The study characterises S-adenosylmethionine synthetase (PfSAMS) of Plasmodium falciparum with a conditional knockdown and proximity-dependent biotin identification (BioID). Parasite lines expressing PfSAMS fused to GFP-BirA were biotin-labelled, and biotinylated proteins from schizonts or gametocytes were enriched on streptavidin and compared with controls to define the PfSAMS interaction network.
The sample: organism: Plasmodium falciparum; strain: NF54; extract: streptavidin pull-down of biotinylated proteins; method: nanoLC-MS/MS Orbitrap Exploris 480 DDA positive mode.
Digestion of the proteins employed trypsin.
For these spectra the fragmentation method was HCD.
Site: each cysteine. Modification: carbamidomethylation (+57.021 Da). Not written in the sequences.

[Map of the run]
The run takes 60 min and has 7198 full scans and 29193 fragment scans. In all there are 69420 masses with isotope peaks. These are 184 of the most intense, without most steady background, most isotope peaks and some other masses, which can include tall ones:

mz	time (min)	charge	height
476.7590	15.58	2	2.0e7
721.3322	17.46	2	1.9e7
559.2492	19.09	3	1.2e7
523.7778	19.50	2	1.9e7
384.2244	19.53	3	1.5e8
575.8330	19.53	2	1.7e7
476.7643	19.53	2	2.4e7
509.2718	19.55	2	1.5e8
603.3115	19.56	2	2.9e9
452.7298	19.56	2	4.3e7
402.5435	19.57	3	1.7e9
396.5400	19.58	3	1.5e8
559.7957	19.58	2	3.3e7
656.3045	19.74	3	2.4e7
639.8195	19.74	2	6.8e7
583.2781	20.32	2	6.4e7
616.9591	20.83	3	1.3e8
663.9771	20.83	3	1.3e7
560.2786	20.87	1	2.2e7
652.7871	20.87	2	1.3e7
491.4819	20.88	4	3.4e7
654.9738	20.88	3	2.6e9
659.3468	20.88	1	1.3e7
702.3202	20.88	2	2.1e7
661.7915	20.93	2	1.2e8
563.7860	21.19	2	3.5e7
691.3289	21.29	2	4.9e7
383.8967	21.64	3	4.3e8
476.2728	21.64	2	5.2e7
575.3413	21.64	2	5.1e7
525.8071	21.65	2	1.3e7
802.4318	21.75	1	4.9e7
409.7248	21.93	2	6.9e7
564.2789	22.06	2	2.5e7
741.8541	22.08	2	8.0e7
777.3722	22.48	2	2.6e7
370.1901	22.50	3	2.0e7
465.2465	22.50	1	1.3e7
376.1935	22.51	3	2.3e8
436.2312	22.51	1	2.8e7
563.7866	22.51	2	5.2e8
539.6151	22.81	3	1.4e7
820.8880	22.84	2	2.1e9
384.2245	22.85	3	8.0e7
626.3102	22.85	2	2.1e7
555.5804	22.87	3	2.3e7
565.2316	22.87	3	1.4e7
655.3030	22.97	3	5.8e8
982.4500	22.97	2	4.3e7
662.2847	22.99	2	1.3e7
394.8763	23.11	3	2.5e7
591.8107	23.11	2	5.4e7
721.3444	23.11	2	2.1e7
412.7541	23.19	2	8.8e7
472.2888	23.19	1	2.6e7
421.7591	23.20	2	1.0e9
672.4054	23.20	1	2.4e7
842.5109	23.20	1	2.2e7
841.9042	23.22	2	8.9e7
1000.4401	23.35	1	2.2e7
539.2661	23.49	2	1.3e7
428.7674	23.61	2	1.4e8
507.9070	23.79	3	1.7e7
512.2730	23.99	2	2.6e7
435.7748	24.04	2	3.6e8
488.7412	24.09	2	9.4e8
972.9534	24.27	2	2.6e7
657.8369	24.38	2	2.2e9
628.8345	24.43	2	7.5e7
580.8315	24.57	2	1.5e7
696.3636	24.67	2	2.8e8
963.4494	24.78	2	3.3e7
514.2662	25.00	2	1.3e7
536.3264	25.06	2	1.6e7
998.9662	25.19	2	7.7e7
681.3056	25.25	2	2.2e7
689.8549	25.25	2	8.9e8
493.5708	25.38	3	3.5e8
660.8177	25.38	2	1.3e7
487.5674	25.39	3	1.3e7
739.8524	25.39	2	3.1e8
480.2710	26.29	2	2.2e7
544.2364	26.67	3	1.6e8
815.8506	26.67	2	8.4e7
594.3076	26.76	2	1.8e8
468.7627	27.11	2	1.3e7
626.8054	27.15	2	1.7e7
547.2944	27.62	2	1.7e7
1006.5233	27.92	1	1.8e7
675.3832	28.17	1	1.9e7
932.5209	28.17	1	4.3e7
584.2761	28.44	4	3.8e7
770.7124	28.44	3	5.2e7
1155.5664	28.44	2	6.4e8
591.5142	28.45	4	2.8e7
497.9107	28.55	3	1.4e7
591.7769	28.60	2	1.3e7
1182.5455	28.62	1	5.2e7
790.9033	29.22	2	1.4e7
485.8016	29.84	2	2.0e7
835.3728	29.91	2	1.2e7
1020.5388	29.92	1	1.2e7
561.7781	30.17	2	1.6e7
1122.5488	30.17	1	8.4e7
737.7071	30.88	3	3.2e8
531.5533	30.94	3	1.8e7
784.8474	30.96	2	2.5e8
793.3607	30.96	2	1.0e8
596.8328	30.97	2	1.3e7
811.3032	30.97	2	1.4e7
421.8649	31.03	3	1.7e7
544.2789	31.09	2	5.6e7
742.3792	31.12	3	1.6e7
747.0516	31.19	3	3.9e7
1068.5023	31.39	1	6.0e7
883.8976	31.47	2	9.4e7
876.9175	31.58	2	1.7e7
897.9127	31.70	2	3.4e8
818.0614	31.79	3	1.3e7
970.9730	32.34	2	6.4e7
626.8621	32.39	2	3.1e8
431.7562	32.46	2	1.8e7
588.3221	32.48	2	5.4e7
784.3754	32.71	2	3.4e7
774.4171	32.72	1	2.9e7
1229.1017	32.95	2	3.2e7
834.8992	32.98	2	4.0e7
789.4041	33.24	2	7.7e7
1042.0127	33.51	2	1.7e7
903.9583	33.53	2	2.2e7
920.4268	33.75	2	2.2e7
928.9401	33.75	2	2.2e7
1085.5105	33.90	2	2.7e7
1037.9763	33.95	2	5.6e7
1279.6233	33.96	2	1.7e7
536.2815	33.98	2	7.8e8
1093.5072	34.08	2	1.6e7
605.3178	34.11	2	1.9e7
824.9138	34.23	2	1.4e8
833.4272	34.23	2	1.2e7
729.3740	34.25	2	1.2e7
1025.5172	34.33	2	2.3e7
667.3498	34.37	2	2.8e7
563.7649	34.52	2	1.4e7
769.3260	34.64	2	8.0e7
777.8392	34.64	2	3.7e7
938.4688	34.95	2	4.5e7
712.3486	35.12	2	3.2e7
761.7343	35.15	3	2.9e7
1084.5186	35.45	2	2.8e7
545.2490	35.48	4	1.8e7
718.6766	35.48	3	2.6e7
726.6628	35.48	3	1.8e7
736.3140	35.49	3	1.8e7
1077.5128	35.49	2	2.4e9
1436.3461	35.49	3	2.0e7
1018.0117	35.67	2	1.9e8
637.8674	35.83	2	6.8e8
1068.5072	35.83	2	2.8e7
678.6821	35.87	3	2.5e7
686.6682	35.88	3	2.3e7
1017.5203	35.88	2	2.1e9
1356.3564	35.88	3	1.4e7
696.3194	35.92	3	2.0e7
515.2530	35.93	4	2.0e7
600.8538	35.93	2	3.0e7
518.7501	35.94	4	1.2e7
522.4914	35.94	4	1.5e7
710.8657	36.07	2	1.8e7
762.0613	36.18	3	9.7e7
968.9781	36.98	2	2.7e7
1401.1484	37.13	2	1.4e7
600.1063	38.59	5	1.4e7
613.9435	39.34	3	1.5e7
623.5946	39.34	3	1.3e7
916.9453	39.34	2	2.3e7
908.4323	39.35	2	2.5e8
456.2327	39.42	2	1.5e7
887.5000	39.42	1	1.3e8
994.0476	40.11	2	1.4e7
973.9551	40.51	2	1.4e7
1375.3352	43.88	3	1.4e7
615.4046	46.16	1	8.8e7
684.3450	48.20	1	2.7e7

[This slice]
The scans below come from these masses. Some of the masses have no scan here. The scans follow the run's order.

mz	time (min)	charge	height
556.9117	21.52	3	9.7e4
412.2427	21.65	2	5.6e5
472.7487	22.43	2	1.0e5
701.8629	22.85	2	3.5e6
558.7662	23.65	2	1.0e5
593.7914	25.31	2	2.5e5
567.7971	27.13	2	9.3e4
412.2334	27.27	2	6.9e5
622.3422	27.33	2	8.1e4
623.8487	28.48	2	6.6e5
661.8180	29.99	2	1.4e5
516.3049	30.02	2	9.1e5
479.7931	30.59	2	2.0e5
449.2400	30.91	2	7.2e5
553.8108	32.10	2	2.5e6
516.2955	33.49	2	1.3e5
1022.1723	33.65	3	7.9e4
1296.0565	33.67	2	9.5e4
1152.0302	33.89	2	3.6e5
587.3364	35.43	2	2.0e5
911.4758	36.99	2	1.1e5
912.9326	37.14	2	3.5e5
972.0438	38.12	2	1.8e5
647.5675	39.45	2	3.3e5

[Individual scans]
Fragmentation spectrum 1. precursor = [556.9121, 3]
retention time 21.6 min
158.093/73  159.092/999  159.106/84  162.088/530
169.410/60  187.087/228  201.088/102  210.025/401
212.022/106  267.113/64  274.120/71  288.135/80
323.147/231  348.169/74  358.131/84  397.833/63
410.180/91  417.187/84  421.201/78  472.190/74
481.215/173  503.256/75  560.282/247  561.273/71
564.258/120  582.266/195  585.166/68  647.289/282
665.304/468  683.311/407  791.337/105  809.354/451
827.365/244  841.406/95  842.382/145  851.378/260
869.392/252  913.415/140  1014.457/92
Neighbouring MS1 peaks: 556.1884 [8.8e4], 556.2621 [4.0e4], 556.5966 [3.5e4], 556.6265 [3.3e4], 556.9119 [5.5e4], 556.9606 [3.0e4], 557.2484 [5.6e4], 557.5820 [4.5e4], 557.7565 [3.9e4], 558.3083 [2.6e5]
First choice: no confident match

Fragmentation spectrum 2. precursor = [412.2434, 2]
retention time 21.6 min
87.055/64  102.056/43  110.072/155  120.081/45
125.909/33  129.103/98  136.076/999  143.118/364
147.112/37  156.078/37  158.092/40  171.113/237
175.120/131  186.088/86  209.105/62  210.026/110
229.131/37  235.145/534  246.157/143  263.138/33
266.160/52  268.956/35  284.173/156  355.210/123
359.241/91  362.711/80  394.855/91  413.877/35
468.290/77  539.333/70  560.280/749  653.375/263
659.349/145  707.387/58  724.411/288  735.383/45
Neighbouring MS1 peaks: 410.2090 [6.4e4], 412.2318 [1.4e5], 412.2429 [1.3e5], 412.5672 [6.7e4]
First choice: VANALAHK (prob. 0.99)
Identified fragments:
87.055/64(immonium N)  102.056/43(n/a)  110.072/155(immonium H)  120.081/45(n/a)
125.909/33(n/a)  129.103/98(y1-H2O)  136.076/999(n/a)  143.118/364(a2)
147.112/37(y1)  156.078/37(n/a)  158.092/40(n/a)  171.113/237(b2)
175.120/131(n/a)  186.088/86(n/a)  209.105/62(n/a)  210.026/110(n/a)
229.131/37(n/a)  235.145/534(n/a)  246.157/143(n/a)  263.138/33(n/a)
266.160/52(y2-H2O)  268.956/35(n/a)  284.173/156(y2)  355.210/123(y3)
359.241/91(n/a)  362.711/80(y7²⁺)  394.855/91(n/a)  413.877/35(n/a)
468.290/77(y4)  539.333/70(y5)  560.280/749(n/a)  653.375/263(y6)
659.349/145(n/a)  707.387/58(y7-NH3)  724.411/288(y7)  735.383/45(n/a)

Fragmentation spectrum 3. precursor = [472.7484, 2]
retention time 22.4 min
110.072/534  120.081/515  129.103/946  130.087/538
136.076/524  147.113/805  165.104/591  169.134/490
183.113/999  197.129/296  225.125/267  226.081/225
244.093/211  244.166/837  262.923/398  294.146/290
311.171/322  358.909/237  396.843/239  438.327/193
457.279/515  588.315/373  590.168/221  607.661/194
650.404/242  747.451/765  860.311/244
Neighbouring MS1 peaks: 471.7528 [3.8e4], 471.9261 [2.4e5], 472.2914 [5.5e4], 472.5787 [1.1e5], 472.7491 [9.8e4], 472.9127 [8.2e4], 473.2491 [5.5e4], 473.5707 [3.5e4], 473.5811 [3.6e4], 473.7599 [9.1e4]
First choice: ENIMGGVPK (prob. 0.95)
Identified fragments:
110.072/534(n/a)  120.081/515(n/a)  129.103/946(y1-H2O)  130.087/538(y1-NH3)
136.076/524(n/a)  147.113/805(y1)  165.104/591(n/a)  169.134/490(n/a)
183.113/999(n/a)  197.129/296(n/a)  225.125/267(n/a)  226.081/225(b2-H2O)
244.093/211(b2)  244.166/837(y2)  262.923/398(n/a)  294.146/290(n/a)
311.171/322(internal GGVP)  358.909/237(n/a)  396.843/239(n/a)  438.327/193(n/a)
457.279/515(y5)  588.315/373(y6)  590.168/221(n/a)  607.661/194(n/a)
650.404/242(n/a)  747.451/765(n/a)  860.311/244(n/a)

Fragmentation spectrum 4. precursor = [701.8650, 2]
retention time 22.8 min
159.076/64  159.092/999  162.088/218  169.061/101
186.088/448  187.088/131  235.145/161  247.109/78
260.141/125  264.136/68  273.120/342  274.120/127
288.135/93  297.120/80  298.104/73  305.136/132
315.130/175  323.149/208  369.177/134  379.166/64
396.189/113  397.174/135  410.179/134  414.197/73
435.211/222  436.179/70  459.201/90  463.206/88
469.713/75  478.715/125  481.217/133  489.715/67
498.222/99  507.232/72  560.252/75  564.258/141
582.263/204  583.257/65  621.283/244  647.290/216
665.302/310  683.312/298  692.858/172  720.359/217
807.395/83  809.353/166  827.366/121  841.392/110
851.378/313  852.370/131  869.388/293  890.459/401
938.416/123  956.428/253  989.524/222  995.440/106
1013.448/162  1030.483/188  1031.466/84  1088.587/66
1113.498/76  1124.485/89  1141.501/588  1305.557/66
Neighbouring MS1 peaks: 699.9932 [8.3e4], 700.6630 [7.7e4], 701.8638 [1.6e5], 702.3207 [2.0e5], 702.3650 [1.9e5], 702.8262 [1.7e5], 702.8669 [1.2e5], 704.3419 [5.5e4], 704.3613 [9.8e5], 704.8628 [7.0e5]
First choice: AQDVVEDKDQKK (prob. 0.90)
Identified fragments:
159.076/64(n/a)  159.092/999(n/a)  162.088/218(n/a)  169.061/101(n/a)
186.088/448(n/a)  187.088/131(n/a)  235.145/161(n/a)  247.109/78(n/a)
260.141/125(n/a)  264.136/68(n/a)  273.120/342(n/a)  274.120/127(n/a)
288.135/93(n/a)  297.120/80(b3-H2O)  298.104/73(b3-NH3)  305.136/132(n/a)
315.130/175(b3)  323.149/208(n/a)  369.177/134(n/a)  379.166/64(n/a)
396.189/113(b4-H2O)  397.174/135(b4-NH3)  410.179/134(n/a)  414.197/73(b4)
435.211/222(n/a)  436.179/70(n/a)  459.201/90(n/a)  463.206/88(n/a)
469.713/75(n/a)  478.715/125(n/a)  481.217/133(n/a)  489.715/67(n/a)
498.222/99(n/a)  507.232/72(n/a)  560.252/75(n/a)  564.258/141(n/a)
582.263/204(n/a)  583.257/65(n/a)  621.283/244(n/a)  647.290/216(n/a)
665.302/310(n/a)  683.312/298(n/a)  692.858/172(p-H2O²⁺)  720.359/217(n/a)
807.395/83(n/a)  809.353/166(n/a)  827.366/121(n/a)  841.392/110(n/a)
851.378/313(n/a)  852.370/131(n/a)  869.388/293(n/a)  890.459/401(y7)
938.416/123(n/a)  956.428/253(n/a)  989.524/222(y8)  995.440/106(n/a)
1013.448/162(n/a)  1030.483/188(n/a)  1031.466/84(n/a)  1088.587/66(y9)
1113.498/76(n/a)  1124.485/89(n/a)  1141.501/588(n/a)  1305.557/66(n/a)

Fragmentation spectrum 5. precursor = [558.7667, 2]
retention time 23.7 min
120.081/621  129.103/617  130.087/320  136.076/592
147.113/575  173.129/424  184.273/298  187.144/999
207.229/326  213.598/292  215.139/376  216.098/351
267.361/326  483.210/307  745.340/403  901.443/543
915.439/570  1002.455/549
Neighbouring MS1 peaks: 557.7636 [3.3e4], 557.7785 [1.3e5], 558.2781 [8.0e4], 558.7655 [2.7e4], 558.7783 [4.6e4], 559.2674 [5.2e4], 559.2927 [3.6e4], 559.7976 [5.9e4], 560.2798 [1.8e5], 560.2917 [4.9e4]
First choice: no peptide assigned

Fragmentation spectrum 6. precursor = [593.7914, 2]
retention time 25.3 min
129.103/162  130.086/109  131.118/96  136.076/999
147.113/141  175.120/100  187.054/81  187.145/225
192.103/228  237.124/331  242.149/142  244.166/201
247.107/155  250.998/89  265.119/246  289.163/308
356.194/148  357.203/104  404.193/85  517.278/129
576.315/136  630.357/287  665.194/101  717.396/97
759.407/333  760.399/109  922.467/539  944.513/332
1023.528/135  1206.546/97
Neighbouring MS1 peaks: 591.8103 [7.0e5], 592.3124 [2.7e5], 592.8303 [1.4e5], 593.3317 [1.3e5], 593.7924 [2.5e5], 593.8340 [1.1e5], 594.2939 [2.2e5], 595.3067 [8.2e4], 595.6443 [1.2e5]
First choice: YTYELIDNR (prob. 0.99)
Identified fragments:
129.103/162(n/a)  130.086/109(n/a)  131.118/96(n/a)  136.076/999(immonium Y)
147.113/141(n/a)  175.120/100(y1)  187.054/81(n/a)  187.145/225(n/a)
192.103/228(n/a)  237.124/331(a2)  242.149/142(n/a)  244.166/201(n/a)
247.107/155(b2-H2O)  250.998/89(n/a)  265.119/246(b2)  289.163/308(y2)
356.194/148(n/a)  357.203/104(n/a)  404.193/85(y3)  517.278/129(y4)
576.315/136(n/a)  630.357/287(y5)  665.194/101(n/a)  717.396/97(n/a)
759.407/333(y6)  760.399/109(n/a)  922.467/539(y7)  944.513/332(n/a)
1023.528/135(y8)  1206.546/97(n/a)

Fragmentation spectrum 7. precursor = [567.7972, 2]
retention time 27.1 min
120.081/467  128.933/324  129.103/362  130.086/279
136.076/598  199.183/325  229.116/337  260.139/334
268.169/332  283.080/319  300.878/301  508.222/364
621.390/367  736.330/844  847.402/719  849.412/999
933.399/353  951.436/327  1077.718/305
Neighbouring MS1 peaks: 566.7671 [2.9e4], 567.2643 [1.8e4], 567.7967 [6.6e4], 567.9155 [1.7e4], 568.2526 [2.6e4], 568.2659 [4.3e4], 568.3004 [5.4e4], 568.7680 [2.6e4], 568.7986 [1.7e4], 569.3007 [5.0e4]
First choice: ATILDLSCNK (prob. 0.90)
Identified fragments:
120.081/467(n/a)  128.933/324(n/a)  129.103/362(y1-H2O)  130.086/279(y1-NH3)
136.076/598(n/a)  199.183/325(n/a)  229.116/337(n/a)  260.139/334(n/a)
268.169/332(b3-H2O)  283.080/319(n/a)  300.878/301(n/a)  508.222/364(y4)
621.390/367(n/a)  736.330/844(y6)  847.402/719(n/a)  849.412/999(y7)
933.399/353(n/a)  951.436/327(n/a)  1077.718/305(n/a)

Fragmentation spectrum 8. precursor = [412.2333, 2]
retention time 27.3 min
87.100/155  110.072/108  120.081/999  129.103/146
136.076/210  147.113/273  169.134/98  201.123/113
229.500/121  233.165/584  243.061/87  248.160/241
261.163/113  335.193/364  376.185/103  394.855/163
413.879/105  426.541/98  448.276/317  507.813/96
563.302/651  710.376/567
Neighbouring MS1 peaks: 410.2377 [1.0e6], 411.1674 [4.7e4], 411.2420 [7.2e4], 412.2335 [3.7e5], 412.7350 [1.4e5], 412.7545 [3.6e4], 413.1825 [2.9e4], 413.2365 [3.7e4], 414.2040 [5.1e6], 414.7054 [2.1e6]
First choice: LFDLSTK (prob. 0.99)
Identified fragments:
87.100/155(n/a)  110.072/108(n/a)  120.081/999(immonium F)  129.103/146(y1-H2O)
136.076/210(n/a)  147.113/273(y1)  169.134/98(n/a)  201.123/113(internal LS)
229.500/121(n/a)  233.165/584(a2)  243.061/87(n/a)  248.160/241(y2)
261.163/113(b2)  335.193/364(y3)  376.185/103(b3)  394.855/163(n/a)
413.879/105(n/a)  426.541/98(n/a)  448.276/317(y4)  507.813/96(n/a)
563.302/651(y5)  710.376/567(y6)

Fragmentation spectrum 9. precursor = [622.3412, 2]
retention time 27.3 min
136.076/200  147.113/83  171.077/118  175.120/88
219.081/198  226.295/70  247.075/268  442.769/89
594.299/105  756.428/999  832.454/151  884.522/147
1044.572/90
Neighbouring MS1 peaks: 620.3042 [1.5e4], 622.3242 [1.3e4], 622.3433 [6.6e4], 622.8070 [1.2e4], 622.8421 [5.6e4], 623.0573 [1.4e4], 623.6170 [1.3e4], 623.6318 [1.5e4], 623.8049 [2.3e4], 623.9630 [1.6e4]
First choice: DMIKPIEEIR (prob. 0.90)
Identified fragments:
136.076/200(n/a)  147.113/83(n/a)  171.077/118(n/a)  175.120/88(y1)
219.081/198(a2)  226.295/70(n/a)  247.075/268(b2)  442.769/89(y7²⁺)
594.299/105(n/a)  756.428/999(y6)  832.454/151(n/a)  884.522/147(y7)
1044.572/90(n/a)

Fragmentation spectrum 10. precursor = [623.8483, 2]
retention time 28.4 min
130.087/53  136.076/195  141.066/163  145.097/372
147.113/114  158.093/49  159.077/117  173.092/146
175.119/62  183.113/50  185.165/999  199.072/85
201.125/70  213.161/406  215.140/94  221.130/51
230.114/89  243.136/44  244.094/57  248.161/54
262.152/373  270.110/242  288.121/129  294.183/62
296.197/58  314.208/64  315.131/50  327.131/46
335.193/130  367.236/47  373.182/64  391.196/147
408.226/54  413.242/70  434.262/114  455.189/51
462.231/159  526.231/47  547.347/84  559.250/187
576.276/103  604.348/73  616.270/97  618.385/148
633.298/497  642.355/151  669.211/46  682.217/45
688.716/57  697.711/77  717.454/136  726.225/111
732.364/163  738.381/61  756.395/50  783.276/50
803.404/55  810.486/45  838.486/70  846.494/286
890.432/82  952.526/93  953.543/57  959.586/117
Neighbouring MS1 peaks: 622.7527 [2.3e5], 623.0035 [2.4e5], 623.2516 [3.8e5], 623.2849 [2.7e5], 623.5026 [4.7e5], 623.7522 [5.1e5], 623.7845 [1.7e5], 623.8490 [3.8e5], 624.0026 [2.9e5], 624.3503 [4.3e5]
First choice: ASEIEVAIVSTK (prob. 0.99)
Identified fragments:
130.087/53(y1-NH3)  136.076/195(n/a)  141.066/163(b2-H2O)  145.097/372(n/a)
147.113/114(y1)  158.093/49(n/a)  159.077/117(b2)  173.092/146(n/a)
175.119/62(n/a)  183.113/50(n/a)  185.165/999(n/a)  199.072/85(n/a)
201.125/70(n/a)  213.161/406(n/a)  215.140/94(n/a)  221.130/51(n/a)
230.114/89(n/a)  243.136/44(n/a)  244.094/57(n/a)  248.161/54(y2)
262.152/373(n/a)  270.110/242(b3-H2O)  288.121/129(b3)  294.183/62(n/a)
296.197/58(n/a)  314.208/64(n/a)  315.131/50(n/a)  327.131/46(n/a)
335.193/130(y3)  367.236/47(n/a)  373.182/64(n/a)  391.196/147(n/a)
408.226/54(n/a)  413.242/70(internal IEVA)  434.262/114(y4)  455.189/51(n/a)
462.231/159(n/a)  526.231/47(n/a)  547.347/84(y5)  559.250/187(n/a)
576.276/103(n/a)  604.348/73(n/a)  616.270/97(n/a)  618.385/148(y6)
633.298/497(n/a)  642.355/151(n/a)  669.211/46(n/a)  682.217/45(n/a)
688.716/57(n/a)  697.711/77(n/a)  717.454/136(y7)  726.225/111(n/a)
732.364/163(n/a)  738.381/61(n/a)  756.395/50(n/a)  783.276/50(n/a)
803.404/55(n/a)  810.486/45(n/a)  838.486/70(n/a)  846.494/286(y8)
890.432/82(n/a)  952.526/93(n/a)  953.543/57(n/a)  959.586/117(y9)

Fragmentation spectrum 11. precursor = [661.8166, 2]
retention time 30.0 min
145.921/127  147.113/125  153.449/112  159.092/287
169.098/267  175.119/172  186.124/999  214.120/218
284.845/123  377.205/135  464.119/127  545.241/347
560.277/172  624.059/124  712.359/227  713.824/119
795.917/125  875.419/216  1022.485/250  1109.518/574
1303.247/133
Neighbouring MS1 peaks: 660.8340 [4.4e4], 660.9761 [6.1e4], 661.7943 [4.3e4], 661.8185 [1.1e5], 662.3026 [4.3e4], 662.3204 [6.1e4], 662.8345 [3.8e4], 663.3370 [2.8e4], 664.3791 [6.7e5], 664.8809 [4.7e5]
First choice: NVSFYSFTTEK (prob. 0.99)
Identified fragments:
145.921/127(n/a)  147.113/125(y1)  153.449/112(n/a)  159.092/287(n/a)
169.098/267(n/a)  175.119/172(n/a)  186.124/999(a2)  214.120/218(b2)
284.845/123(n/a)  377.205/135(y3)  464.119/127(n/a)  545.241/347(internal FYSF)
560.277/172(n/a)  624.059/124(n/a)  712.359/227(y6)  713.824/119(n/a)
795.917/125(n/a)  875.419/216(y7)  1022.485/250(y8)  1109.518/574(y9)
1303.247/133(n/a)

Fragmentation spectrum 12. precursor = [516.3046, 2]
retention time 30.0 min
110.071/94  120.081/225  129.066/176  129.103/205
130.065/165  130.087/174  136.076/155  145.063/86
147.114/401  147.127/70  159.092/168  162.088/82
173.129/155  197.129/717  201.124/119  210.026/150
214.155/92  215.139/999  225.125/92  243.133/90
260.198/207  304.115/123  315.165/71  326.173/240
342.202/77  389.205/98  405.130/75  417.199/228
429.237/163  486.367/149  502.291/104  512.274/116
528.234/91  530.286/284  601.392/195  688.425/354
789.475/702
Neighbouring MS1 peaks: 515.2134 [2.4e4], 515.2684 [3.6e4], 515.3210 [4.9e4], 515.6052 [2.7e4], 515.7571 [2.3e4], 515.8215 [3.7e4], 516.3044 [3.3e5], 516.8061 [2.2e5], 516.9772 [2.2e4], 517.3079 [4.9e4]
First choice: EITSDLLIK (prob. 0.99)
Identified fragments:
110.071/94(n/a)  120.081/225(n/a)  129.066/176(n/a)  129.103/205(y1-H2O)
130.065/165(n/a)  130.087/174(y1-NH3)  136.076/155(n/a)  145.063/86(n/a)
147.114/401(y1)  147.127/70(n/a)  159.092/168(n/a)  162.088/82(n/a)
173.129/155(n/a)  197.129/717(n/a)  201.124/119(n/a)  210.026/150(n/a)
214.155/92(n/a)  215.139/999(a2)  225.125/92(b2-H2O)  243.133/90(b2)
260.198/207(y2)  304.115/123(internal TSD)  315.165/71(n/a)  326.173/240(b3-H2O)
342.202/77(internal DLL)  389.205/98(n/a)  405.130/75(n/a)  417.199/228(internal ITSD)
429.237/163(internal SDLL)  486.367/149(y4)  502.291/104(n/a)  512.274/116(n/a)
528.234/91(b5-H2O)  530.286/284(n/a)  601.392/195(y5)  688.425/354(y6)
789.475/702(y7)

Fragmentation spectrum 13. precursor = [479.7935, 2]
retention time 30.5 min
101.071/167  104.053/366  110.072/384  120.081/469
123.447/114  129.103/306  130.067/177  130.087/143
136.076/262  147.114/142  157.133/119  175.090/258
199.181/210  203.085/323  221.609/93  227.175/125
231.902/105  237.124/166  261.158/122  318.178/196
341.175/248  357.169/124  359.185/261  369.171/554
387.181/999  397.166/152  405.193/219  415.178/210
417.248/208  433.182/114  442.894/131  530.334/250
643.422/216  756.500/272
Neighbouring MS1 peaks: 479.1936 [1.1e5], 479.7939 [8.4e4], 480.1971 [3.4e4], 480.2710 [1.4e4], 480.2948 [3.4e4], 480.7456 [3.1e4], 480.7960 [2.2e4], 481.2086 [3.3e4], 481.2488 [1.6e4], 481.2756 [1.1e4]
First choice: MAIILVGNK (prob. 0.99)
Identified fragments:
101.071/167(n/a)  104.053/366(immonium M)  110.072/384(n/a)  120.081/469(n/a)
123.447/114(n/a)  129.103/306(y1-H2O)  130.067/177(n/a)  130.087/143(y1-NH3)
136.076/262(n/a)  147.114/142(y1)  157.133/119(n/a)  175.090/258(a2)
199.181/210(n/a)  203.085/323(b2)  221.609/93(n/a)  227.175/125(n/a)
231.902/105(n/a)  237.124/166(n/a)  261.158/122(y2)  318.178/196(y3)
341.175/248(n/a)  357.169/124(n/a)  359.185/261(n/a)  369.171/554(n/a)
387.181/999(n/a)  397.166/152(n/a)  405.193/219(n/a)  415.178/210(n/a)
417.248/208(y4)  433.182/114(n/a)  442.894/131(n/a)  530.334/250(y5)
643.422/216(y6)  756.500/272(y7)

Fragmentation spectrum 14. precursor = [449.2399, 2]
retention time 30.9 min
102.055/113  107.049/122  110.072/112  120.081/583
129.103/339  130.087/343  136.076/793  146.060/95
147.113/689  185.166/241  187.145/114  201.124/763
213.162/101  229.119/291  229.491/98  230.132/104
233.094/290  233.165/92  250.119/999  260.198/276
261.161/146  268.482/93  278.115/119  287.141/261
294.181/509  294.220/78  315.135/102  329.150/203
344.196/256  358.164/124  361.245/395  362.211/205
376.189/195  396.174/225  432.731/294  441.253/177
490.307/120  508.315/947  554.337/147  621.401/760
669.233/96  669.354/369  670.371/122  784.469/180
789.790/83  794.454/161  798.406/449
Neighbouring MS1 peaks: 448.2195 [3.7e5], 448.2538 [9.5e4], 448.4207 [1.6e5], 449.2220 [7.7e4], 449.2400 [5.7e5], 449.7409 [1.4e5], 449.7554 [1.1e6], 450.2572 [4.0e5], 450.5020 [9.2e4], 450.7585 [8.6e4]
First choice: VEDLFFK (prob. 0.99)
Identified fragments:
102.055/113(immonium E)  107.049/122(n/a)  110.072/112(n/a)  120.081/583(immonium F)
129.103/339(y1-H2O)  130.087/343(y1-NH3)  136.076/793(n/a)  146.060/95(n/a)
147.113/689(y1)  185.166/241(n/a)  187.145/114(n/a)  201.124/763(a2)
213.162/101(n/a)  229.119/291(b2)  229.491/98(n/a)  230.132/104(n/a)
233.094/290(n/a)  233.165/92(n/a)  250.119/999(n/a)  260.198/276(n/a)
261.161/146(n/a)  268.482/93(n/a)  278.115/119(n/a)  287.141/261(n/a)
294.181/509(y2)  294.220/78(n/a)  315.135/102(n/a)  329.150/203(n/a)
344.196/256(n/a)  358.164/124(internal EDL)  361.245/395(n/a)  362.211/205(n/a)
376.189/195(internal DLF)  396.174/225(n/a)  432.731/294(n/a)  441.253/177(y3)
490.307/120(n/a)  508.315/947(n/a)  554.337/147(y4)  621.401/760(n/a)
669.233/96(n/a)  669.354/369(n/a)  670.371/122(n/a)  784.469/180(n/a)
789.790/83(n/a)  794.454/161(n/a)  798.406/449(y6)

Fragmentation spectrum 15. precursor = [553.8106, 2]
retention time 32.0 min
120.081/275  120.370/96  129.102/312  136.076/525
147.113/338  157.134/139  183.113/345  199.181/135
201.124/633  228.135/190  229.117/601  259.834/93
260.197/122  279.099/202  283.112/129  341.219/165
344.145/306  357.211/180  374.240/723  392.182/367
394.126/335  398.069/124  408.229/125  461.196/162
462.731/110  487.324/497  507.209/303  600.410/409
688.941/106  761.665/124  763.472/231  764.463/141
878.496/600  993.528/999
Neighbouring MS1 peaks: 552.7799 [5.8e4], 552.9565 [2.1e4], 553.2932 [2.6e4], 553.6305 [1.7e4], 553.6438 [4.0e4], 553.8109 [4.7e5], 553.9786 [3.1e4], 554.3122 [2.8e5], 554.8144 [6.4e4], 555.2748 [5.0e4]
First choice: IDDYLINLK (prob. 0.99)
Identified fragments:
120.081/275(n/a)  120.370/96(n/a)  129.102/312(y1-H2O)  136.076/525(immonium Y)
147.113/338(y1)  157.134/139(n/a)  183.113/345(n/a)  199.181/135(n/a)
201.124/633(a2)  228.135/190(internal IN)  229.117/601(b2)  259.834/93(n/a)
260.197/122(y2)  279.099/202(internal DY)  283.112/129(n/a)  341.219/165(internal LIN)
344.145/306(b3)  357.211/180(y3-NH3)  374.240/723(y3)  392.182/367(internal DYL)
394.126/335(internal DDY)  398.069/124(n/a)  408.229/125(n/a)  461.196/162(n/a)
462.731/110(n/a)  487.324/497(y4)  507.209/303(b4)  600.410/409(y5)
688.941/106(n/a)  761.665/124(n/a)  763.472/231(y6)  764.463/141(n/a)
878.496/600(y7)  993.528/999(y8)

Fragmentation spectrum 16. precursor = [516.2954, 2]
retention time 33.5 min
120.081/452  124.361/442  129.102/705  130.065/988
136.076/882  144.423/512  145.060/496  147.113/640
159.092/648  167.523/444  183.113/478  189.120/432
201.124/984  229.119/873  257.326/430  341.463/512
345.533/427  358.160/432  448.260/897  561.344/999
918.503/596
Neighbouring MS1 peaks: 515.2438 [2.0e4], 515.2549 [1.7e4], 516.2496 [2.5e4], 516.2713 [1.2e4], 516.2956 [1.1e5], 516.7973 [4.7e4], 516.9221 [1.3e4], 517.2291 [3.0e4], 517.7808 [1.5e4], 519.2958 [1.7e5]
First choice: LDEIIGLMK (prob. 0.99)
Identified fragments:
120.081/452(n/a)  124.361/442(n/a)  129.102/705(y1-H2O)  130.065/988(n/a)
136.076/882(n/a)  144.423/512(n/a)  145.060/496(n/a)  147.113/640(y1)
159.092/648(n/a)  167.523/444(n/a)  183.113/478(n/a)  189.120/432(n/a)
201.124/984(a2)  229.119/873(b2)  257.326/430(n/a)  341.463/512(n/a)
345.533/427(n/a)  358.160/432(b3)  448.260/897(y4)  561.344/999(y5)
918.503/596(y8)

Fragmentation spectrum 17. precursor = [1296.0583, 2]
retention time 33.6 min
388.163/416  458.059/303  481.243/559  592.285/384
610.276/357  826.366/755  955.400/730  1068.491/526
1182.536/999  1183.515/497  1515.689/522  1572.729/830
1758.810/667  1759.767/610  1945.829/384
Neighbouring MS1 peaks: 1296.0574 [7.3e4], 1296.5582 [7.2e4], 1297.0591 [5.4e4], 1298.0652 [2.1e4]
First choice: NSWGSDWGEGGYINLETDENGYK (prob. 0.90)
Identified fragments:
388.163/416(b3)  458.059/303(n/a)  481.243/559(y4)  592.285/384(y5-H2O)
610.276/357(y5)  826.366/755(y7)  955.400/730(y8)  1068.491/526(y9)
1182.536/999(y10)  1183.515/497(n/a)  1515.689/522(y13)  1572.729/830(y14)
1758.810/667(y16)  1759.767/610(n/a)  1945.829/384(n/a)

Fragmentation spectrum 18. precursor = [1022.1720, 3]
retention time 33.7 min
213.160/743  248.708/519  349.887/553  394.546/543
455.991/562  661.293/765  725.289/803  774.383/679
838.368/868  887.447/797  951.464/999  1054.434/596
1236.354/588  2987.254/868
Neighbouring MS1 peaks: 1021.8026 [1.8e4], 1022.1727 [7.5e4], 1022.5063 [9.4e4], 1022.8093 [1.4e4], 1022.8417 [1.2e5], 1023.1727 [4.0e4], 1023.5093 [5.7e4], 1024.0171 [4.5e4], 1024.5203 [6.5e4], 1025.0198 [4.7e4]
First choice: VLYDAEISQIHQSVTDTNVILSM[Oxidation]DNSR (prob. 0.60)
Identified fragments:
213.160/743(b2)  248.708/519(n/a)  349.887/553(n/a)  394.546/543(n/a)
455.991/562(n/a)  661.293/765(y6-CH4SO)  725.289/803(y6)  774.383/679(n/a)
838.368/868(y7)  887.447/797(n/a)  951.464/999(y8)  1054.434/596(n/a)
1236.354/588(n/a)  2987.254/868(n/a)

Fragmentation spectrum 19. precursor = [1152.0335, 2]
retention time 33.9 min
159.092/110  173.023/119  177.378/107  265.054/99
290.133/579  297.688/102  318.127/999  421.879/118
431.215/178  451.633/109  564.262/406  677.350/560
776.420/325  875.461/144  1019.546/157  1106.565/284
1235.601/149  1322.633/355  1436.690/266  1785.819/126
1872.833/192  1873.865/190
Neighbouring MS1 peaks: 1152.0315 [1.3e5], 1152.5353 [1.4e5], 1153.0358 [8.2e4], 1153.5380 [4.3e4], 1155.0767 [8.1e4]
First choice: MWISDSFNSESGSVVLNDTSK (prob. 0.99)
Identified fragments:
159.092/110(immonium W)  173.023/119(n/a)  177.378/107(n/a)  265.054/99(n/a)
290.133/579(a2)  297.688/102(n/a)  318.127/999(b2)  421.879/118(n/a)
431.215/178(b3)  451.633/109(n/a)  564.262/406(y5)  677.350/560(y6)
776.420/325(y7)  875.461/144(n/a)  1019.546/157(y10)  1106.565/284(y11)
1235.601/149(y12)  1322.633/355(y13)  1436.690/266(y14)  1785.819/126(y17)
1872.833/192(y18)  1873.865/190(n/a)

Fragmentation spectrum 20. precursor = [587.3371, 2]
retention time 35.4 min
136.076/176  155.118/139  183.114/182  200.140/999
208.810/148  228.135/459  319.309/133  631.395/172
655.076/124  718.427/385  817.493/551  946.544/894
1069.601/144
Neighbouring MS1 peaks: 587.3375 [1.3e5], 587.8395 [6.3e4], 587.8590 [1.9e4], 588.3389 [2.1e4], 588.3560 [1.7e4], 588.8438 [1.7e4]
First choice: NIEVSVFPIR (prob. 0.90)
Identified fragments:
136.076/176(n/a)  155.118/139(n/a)  183.114/182(n/a)  200.140/999(a2)
208.810/148(n/a)  228.135/459(b2)  319.309/133(n/a)  631.395/172(y5)
655.076/124(n/a)  718.427/385(y6)  817.493/551(y7)  946.544/894(y8)
1069.601/144(n/a)

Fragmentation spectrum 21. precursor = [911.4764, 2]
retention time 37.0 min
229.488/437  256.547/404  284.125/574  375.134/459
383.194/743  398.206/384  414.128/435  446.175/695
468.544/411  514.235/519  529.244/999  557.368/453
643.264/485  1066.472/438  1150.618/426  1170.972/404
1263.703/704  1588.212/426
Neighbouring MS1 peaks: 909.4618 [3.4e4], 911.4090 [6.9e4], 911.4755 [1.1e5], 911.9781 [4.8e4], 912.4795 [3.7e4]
First choice: MENAILFSGTSNPLLSK (prob. 0.90)
Identified fragments:
229.488/437(n/a)  256.547/404(n/a)  284.125/574(n/a)  375.134/459(b3)
383.194/743(n/a)  398.206/384(n/a)  414.128/435(n/a)  446.175/695(b4)
468.544/411(n/a)  514.235/519(n/a)  529.244/999(n/a)  557.368/453(y5)
643.264/485(n/a)  1066.472/438(n/a)  1150.618/426(y11)  1170.972/404(n/a)
1263.703/704(y12)  1588.212/426(n/a)

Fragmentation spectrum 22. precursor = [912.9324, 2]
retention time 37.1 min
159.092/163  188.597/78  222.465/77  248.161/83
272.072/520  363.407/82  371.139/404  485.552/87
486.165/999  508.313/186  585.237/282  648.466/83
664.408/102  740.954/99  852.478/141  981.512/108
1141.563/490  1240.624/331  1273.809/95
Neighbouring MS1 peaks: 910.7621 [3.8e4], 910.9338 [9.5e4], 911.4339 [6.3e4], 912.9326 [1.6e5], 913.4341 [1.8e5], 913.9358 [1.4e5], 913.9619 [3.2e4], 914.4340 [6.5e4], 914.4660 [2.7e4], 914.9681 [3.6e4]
First choice: TPPECVCSLPFHPQR (prob. 0.60)
Identified fragments:
159.092/163(n/a)  188.597/78(n/a)  222.465/77(n/a)  248.161/83(n/a)
272.072/520(n/a)  363.407/82(n/a)  371.139/404(n/a)  485.552/87(n/a)
486.165/999(n/a)  508.313/186(n/a)  585.237/282(b5)  648.466/83(n/a)
664.408/102(n/a)  740.954/99(n/a)  852.478/141(n/a)  981.512/108(y8)
1141.563/490(y9)  1240.624/331(y10)  1273.809/95(n/a)

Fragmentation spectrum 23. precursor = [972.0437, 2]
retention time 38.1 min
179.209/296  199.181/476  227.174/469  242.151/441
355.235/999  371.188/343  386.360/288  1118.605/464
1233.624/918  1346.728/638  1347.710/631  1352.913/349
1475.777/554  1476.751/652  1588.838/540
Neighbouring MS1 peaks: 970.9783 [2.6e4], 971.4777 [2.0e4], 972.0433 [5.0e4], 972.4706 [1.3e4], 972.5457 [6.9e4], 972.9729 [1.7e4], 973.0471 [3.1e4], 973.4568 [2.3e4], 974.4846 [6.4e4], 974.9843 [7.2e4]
First choice: LLQLEIDSSINQDTILK (prob. 0.90)
Identified fragments:
179.209/296(n/a)  199.181/476(a2)  227.174/469(b2)  242.151/441(internal LQ)
355.235/999(b3)  371.188/343(n/a)  386.360/288(n/a)  1118.605/464(y10)
1233.624/918(y11)  1346.728/638(y12)  1347.710/631(n/a)  1352.913/349(n/a)
1475.777/554(y13)  1476.751/652(n/a)  1588.838/540(y14)

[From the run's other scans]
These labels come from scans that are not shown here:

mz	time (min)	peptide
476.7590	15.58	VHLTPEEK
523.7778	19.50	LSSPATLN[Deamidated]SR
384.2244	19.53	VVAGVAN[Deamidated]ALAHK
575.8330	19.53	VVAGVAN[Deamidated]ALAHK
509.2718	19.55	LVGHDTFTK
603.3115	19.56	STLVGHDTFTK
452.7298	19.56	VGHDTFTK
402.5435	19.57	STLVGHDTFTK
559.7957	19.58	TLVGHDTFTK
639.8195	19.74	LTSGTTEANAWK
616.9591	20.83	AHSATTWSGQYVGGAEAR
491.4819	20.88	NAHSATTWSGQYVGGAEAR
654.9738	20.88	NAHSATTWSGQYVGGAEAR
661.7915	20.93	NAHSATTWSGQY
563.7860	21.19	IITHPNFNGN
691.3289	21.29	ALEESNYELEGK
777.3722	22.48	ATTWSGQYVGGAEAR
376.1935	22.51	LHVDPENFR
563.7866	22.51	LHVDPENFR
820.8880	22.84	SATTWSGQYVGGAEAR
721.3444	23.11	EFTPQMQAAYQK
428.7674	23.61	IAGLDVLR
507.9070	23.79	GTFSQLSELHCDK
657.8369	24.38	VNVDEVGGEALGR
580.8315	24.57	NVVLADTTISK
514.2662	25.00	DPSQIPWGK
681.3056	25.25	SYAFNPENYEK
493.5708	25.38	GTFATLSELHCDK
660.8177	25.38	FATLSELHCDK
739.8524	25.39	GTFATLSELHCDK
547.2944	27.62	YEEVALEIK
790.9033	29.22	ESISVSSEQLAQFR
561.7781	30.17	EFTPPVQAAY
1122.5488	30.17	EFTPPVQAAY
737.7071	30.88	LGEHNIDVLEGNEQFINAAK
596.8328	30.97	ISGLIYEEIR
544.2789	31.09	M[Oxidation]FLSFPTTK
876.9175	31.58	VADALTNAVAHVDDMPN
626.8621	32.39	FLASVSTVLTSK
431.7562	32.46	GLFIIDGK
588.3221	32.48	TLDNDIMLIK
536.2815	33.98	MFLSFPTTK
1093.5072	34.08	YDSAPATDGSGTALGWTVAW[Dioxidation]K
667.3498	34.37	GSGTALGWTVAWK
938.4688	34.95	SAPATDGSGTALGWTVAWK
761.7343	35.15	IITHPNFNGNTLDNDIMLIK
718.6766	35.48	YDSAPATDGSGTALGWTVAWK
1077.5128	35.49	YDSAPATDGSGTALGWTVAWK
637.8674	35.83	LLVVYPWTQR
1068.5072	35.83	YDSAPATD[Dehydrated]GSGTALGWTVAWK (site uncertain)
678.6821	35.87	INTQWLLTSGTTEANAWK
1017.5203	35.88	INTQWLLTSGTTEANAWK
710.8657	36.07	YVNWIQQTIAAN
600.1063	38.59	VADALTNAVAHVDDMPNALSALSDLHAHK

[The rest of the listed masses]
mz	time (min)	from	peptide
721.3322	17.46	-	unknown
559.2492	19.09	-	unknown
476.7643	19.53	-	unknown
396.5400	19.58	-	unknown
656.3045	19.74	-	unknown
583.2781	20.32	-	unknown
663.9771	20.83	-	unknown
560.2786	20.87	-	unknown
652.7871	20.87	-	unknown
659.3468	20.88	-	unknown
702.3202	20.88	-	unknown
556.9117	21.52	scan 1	unknown
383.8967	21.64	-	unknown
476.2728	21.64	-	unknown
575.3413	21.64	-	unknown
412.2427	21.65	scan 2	VANALAHK
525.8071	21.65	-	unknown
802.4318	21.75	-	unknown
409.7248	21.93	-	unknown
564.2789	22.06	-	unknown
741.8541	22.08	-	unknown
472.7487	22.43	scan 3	ENIMGGVPK
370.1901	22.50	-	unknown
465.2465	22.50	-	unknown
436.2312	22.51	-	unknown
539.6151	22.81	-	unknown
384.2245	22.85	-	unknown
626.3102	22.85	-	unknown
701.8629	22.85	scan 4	AQDVVEDKDQKK
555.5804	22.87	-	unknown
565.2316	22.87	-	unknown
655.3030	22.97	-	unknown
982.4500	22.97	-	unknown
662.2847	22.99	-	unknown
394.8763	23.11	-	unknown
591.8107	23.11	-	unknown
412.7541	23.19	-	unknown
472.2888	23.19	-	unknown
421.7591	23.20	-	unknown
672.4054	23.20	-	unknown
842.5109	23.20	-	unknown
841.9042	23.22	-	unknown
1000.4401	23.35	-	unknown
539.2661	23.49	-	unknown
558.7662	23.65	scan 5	unknown
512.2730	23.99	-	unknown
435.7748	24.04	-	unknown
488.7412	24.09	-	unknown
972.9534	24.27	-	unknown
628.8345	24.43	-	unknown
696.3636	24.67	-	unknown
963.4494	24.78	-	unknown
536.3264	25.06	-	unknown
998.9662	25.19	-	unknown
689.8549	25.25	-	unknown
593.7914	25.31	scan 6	YTYELIDNR
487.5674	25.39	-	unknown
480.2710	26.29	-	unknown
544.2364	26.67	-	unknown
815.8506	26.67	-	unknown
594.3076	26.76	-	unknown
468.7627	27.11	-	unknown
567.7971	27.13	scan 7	ATILDLSCNK
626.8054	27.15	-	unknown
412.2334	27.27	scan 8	LFDLSTK
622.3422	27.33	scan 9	DMIKPIEEIR
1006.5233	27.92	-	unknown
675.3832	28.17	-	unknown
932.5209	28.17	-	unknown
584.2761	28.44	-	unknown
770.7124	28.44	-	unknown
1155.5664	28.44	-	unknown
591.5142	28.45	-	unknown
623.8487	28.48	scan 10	ASEIEVAIVSTK
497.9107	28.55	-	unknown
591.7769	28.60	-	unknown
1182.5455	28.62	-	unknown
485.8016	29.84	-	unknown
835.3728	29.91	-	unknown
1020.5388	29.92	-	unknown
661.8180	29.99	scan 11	NVSFYSFTTEK
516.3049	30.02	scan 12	EITSDLLIK
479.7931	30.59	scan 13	MAIILVGNK
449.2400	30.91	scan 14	VEDLFFK
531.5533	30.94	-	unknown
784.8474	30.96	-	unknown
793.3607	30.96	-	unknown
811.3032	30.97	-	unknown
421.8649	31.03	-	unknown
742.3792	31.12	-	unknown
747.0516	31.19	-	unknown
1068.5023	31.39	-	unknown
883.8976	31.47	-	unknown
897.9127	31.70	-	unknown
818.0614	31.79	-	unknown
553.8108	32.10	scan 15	IDDYLINLK
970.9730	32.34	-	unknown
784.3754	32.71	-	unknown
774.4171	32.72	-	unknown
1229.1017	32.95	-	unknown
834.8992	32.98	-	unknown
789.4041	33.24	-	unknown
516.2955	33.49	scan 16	LDEIIGLMK
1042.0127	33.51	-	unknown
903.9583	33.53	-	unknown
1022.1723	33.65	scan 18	VLYDAEISQIHQSVTDTNVILSM[Oxidation]DNSR (uncertain)
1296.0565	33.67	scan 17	NSWGSDWGEGGYINLETDENGYK
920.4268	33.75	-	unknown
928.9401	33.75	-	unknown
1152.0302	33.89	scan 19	MWISDSFNSESGSVVLNDTSK
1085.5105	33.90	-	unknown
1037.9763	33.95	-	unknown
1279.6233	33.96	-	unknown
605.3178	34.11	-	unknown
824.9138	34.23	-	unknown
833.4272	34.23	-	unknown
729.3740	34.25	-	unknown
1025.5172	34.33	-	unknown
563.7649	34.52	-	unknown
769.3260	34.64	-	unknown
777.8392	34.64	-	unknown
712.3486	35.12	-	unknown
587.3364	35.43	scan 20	NIEVSVFPIR
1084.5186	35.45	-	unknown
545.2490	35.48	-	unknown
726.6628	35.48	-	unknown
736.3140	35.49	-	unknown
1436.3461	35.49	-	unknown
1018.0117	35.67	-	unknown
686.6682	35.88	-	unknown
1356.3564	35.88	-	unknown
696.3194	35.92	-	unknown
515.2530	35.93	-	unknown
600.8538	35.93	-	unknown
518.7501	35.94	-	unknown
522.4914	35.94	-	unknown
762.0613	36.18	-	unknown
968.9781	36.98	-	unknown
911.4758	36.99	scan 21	MENAILFSGTSNPLLSK
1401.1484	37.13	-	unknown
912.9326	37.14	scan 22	TPPECVCSLPFHPQR (uncertain)
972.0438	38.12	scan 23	LLQLEIDSSINQDTILK
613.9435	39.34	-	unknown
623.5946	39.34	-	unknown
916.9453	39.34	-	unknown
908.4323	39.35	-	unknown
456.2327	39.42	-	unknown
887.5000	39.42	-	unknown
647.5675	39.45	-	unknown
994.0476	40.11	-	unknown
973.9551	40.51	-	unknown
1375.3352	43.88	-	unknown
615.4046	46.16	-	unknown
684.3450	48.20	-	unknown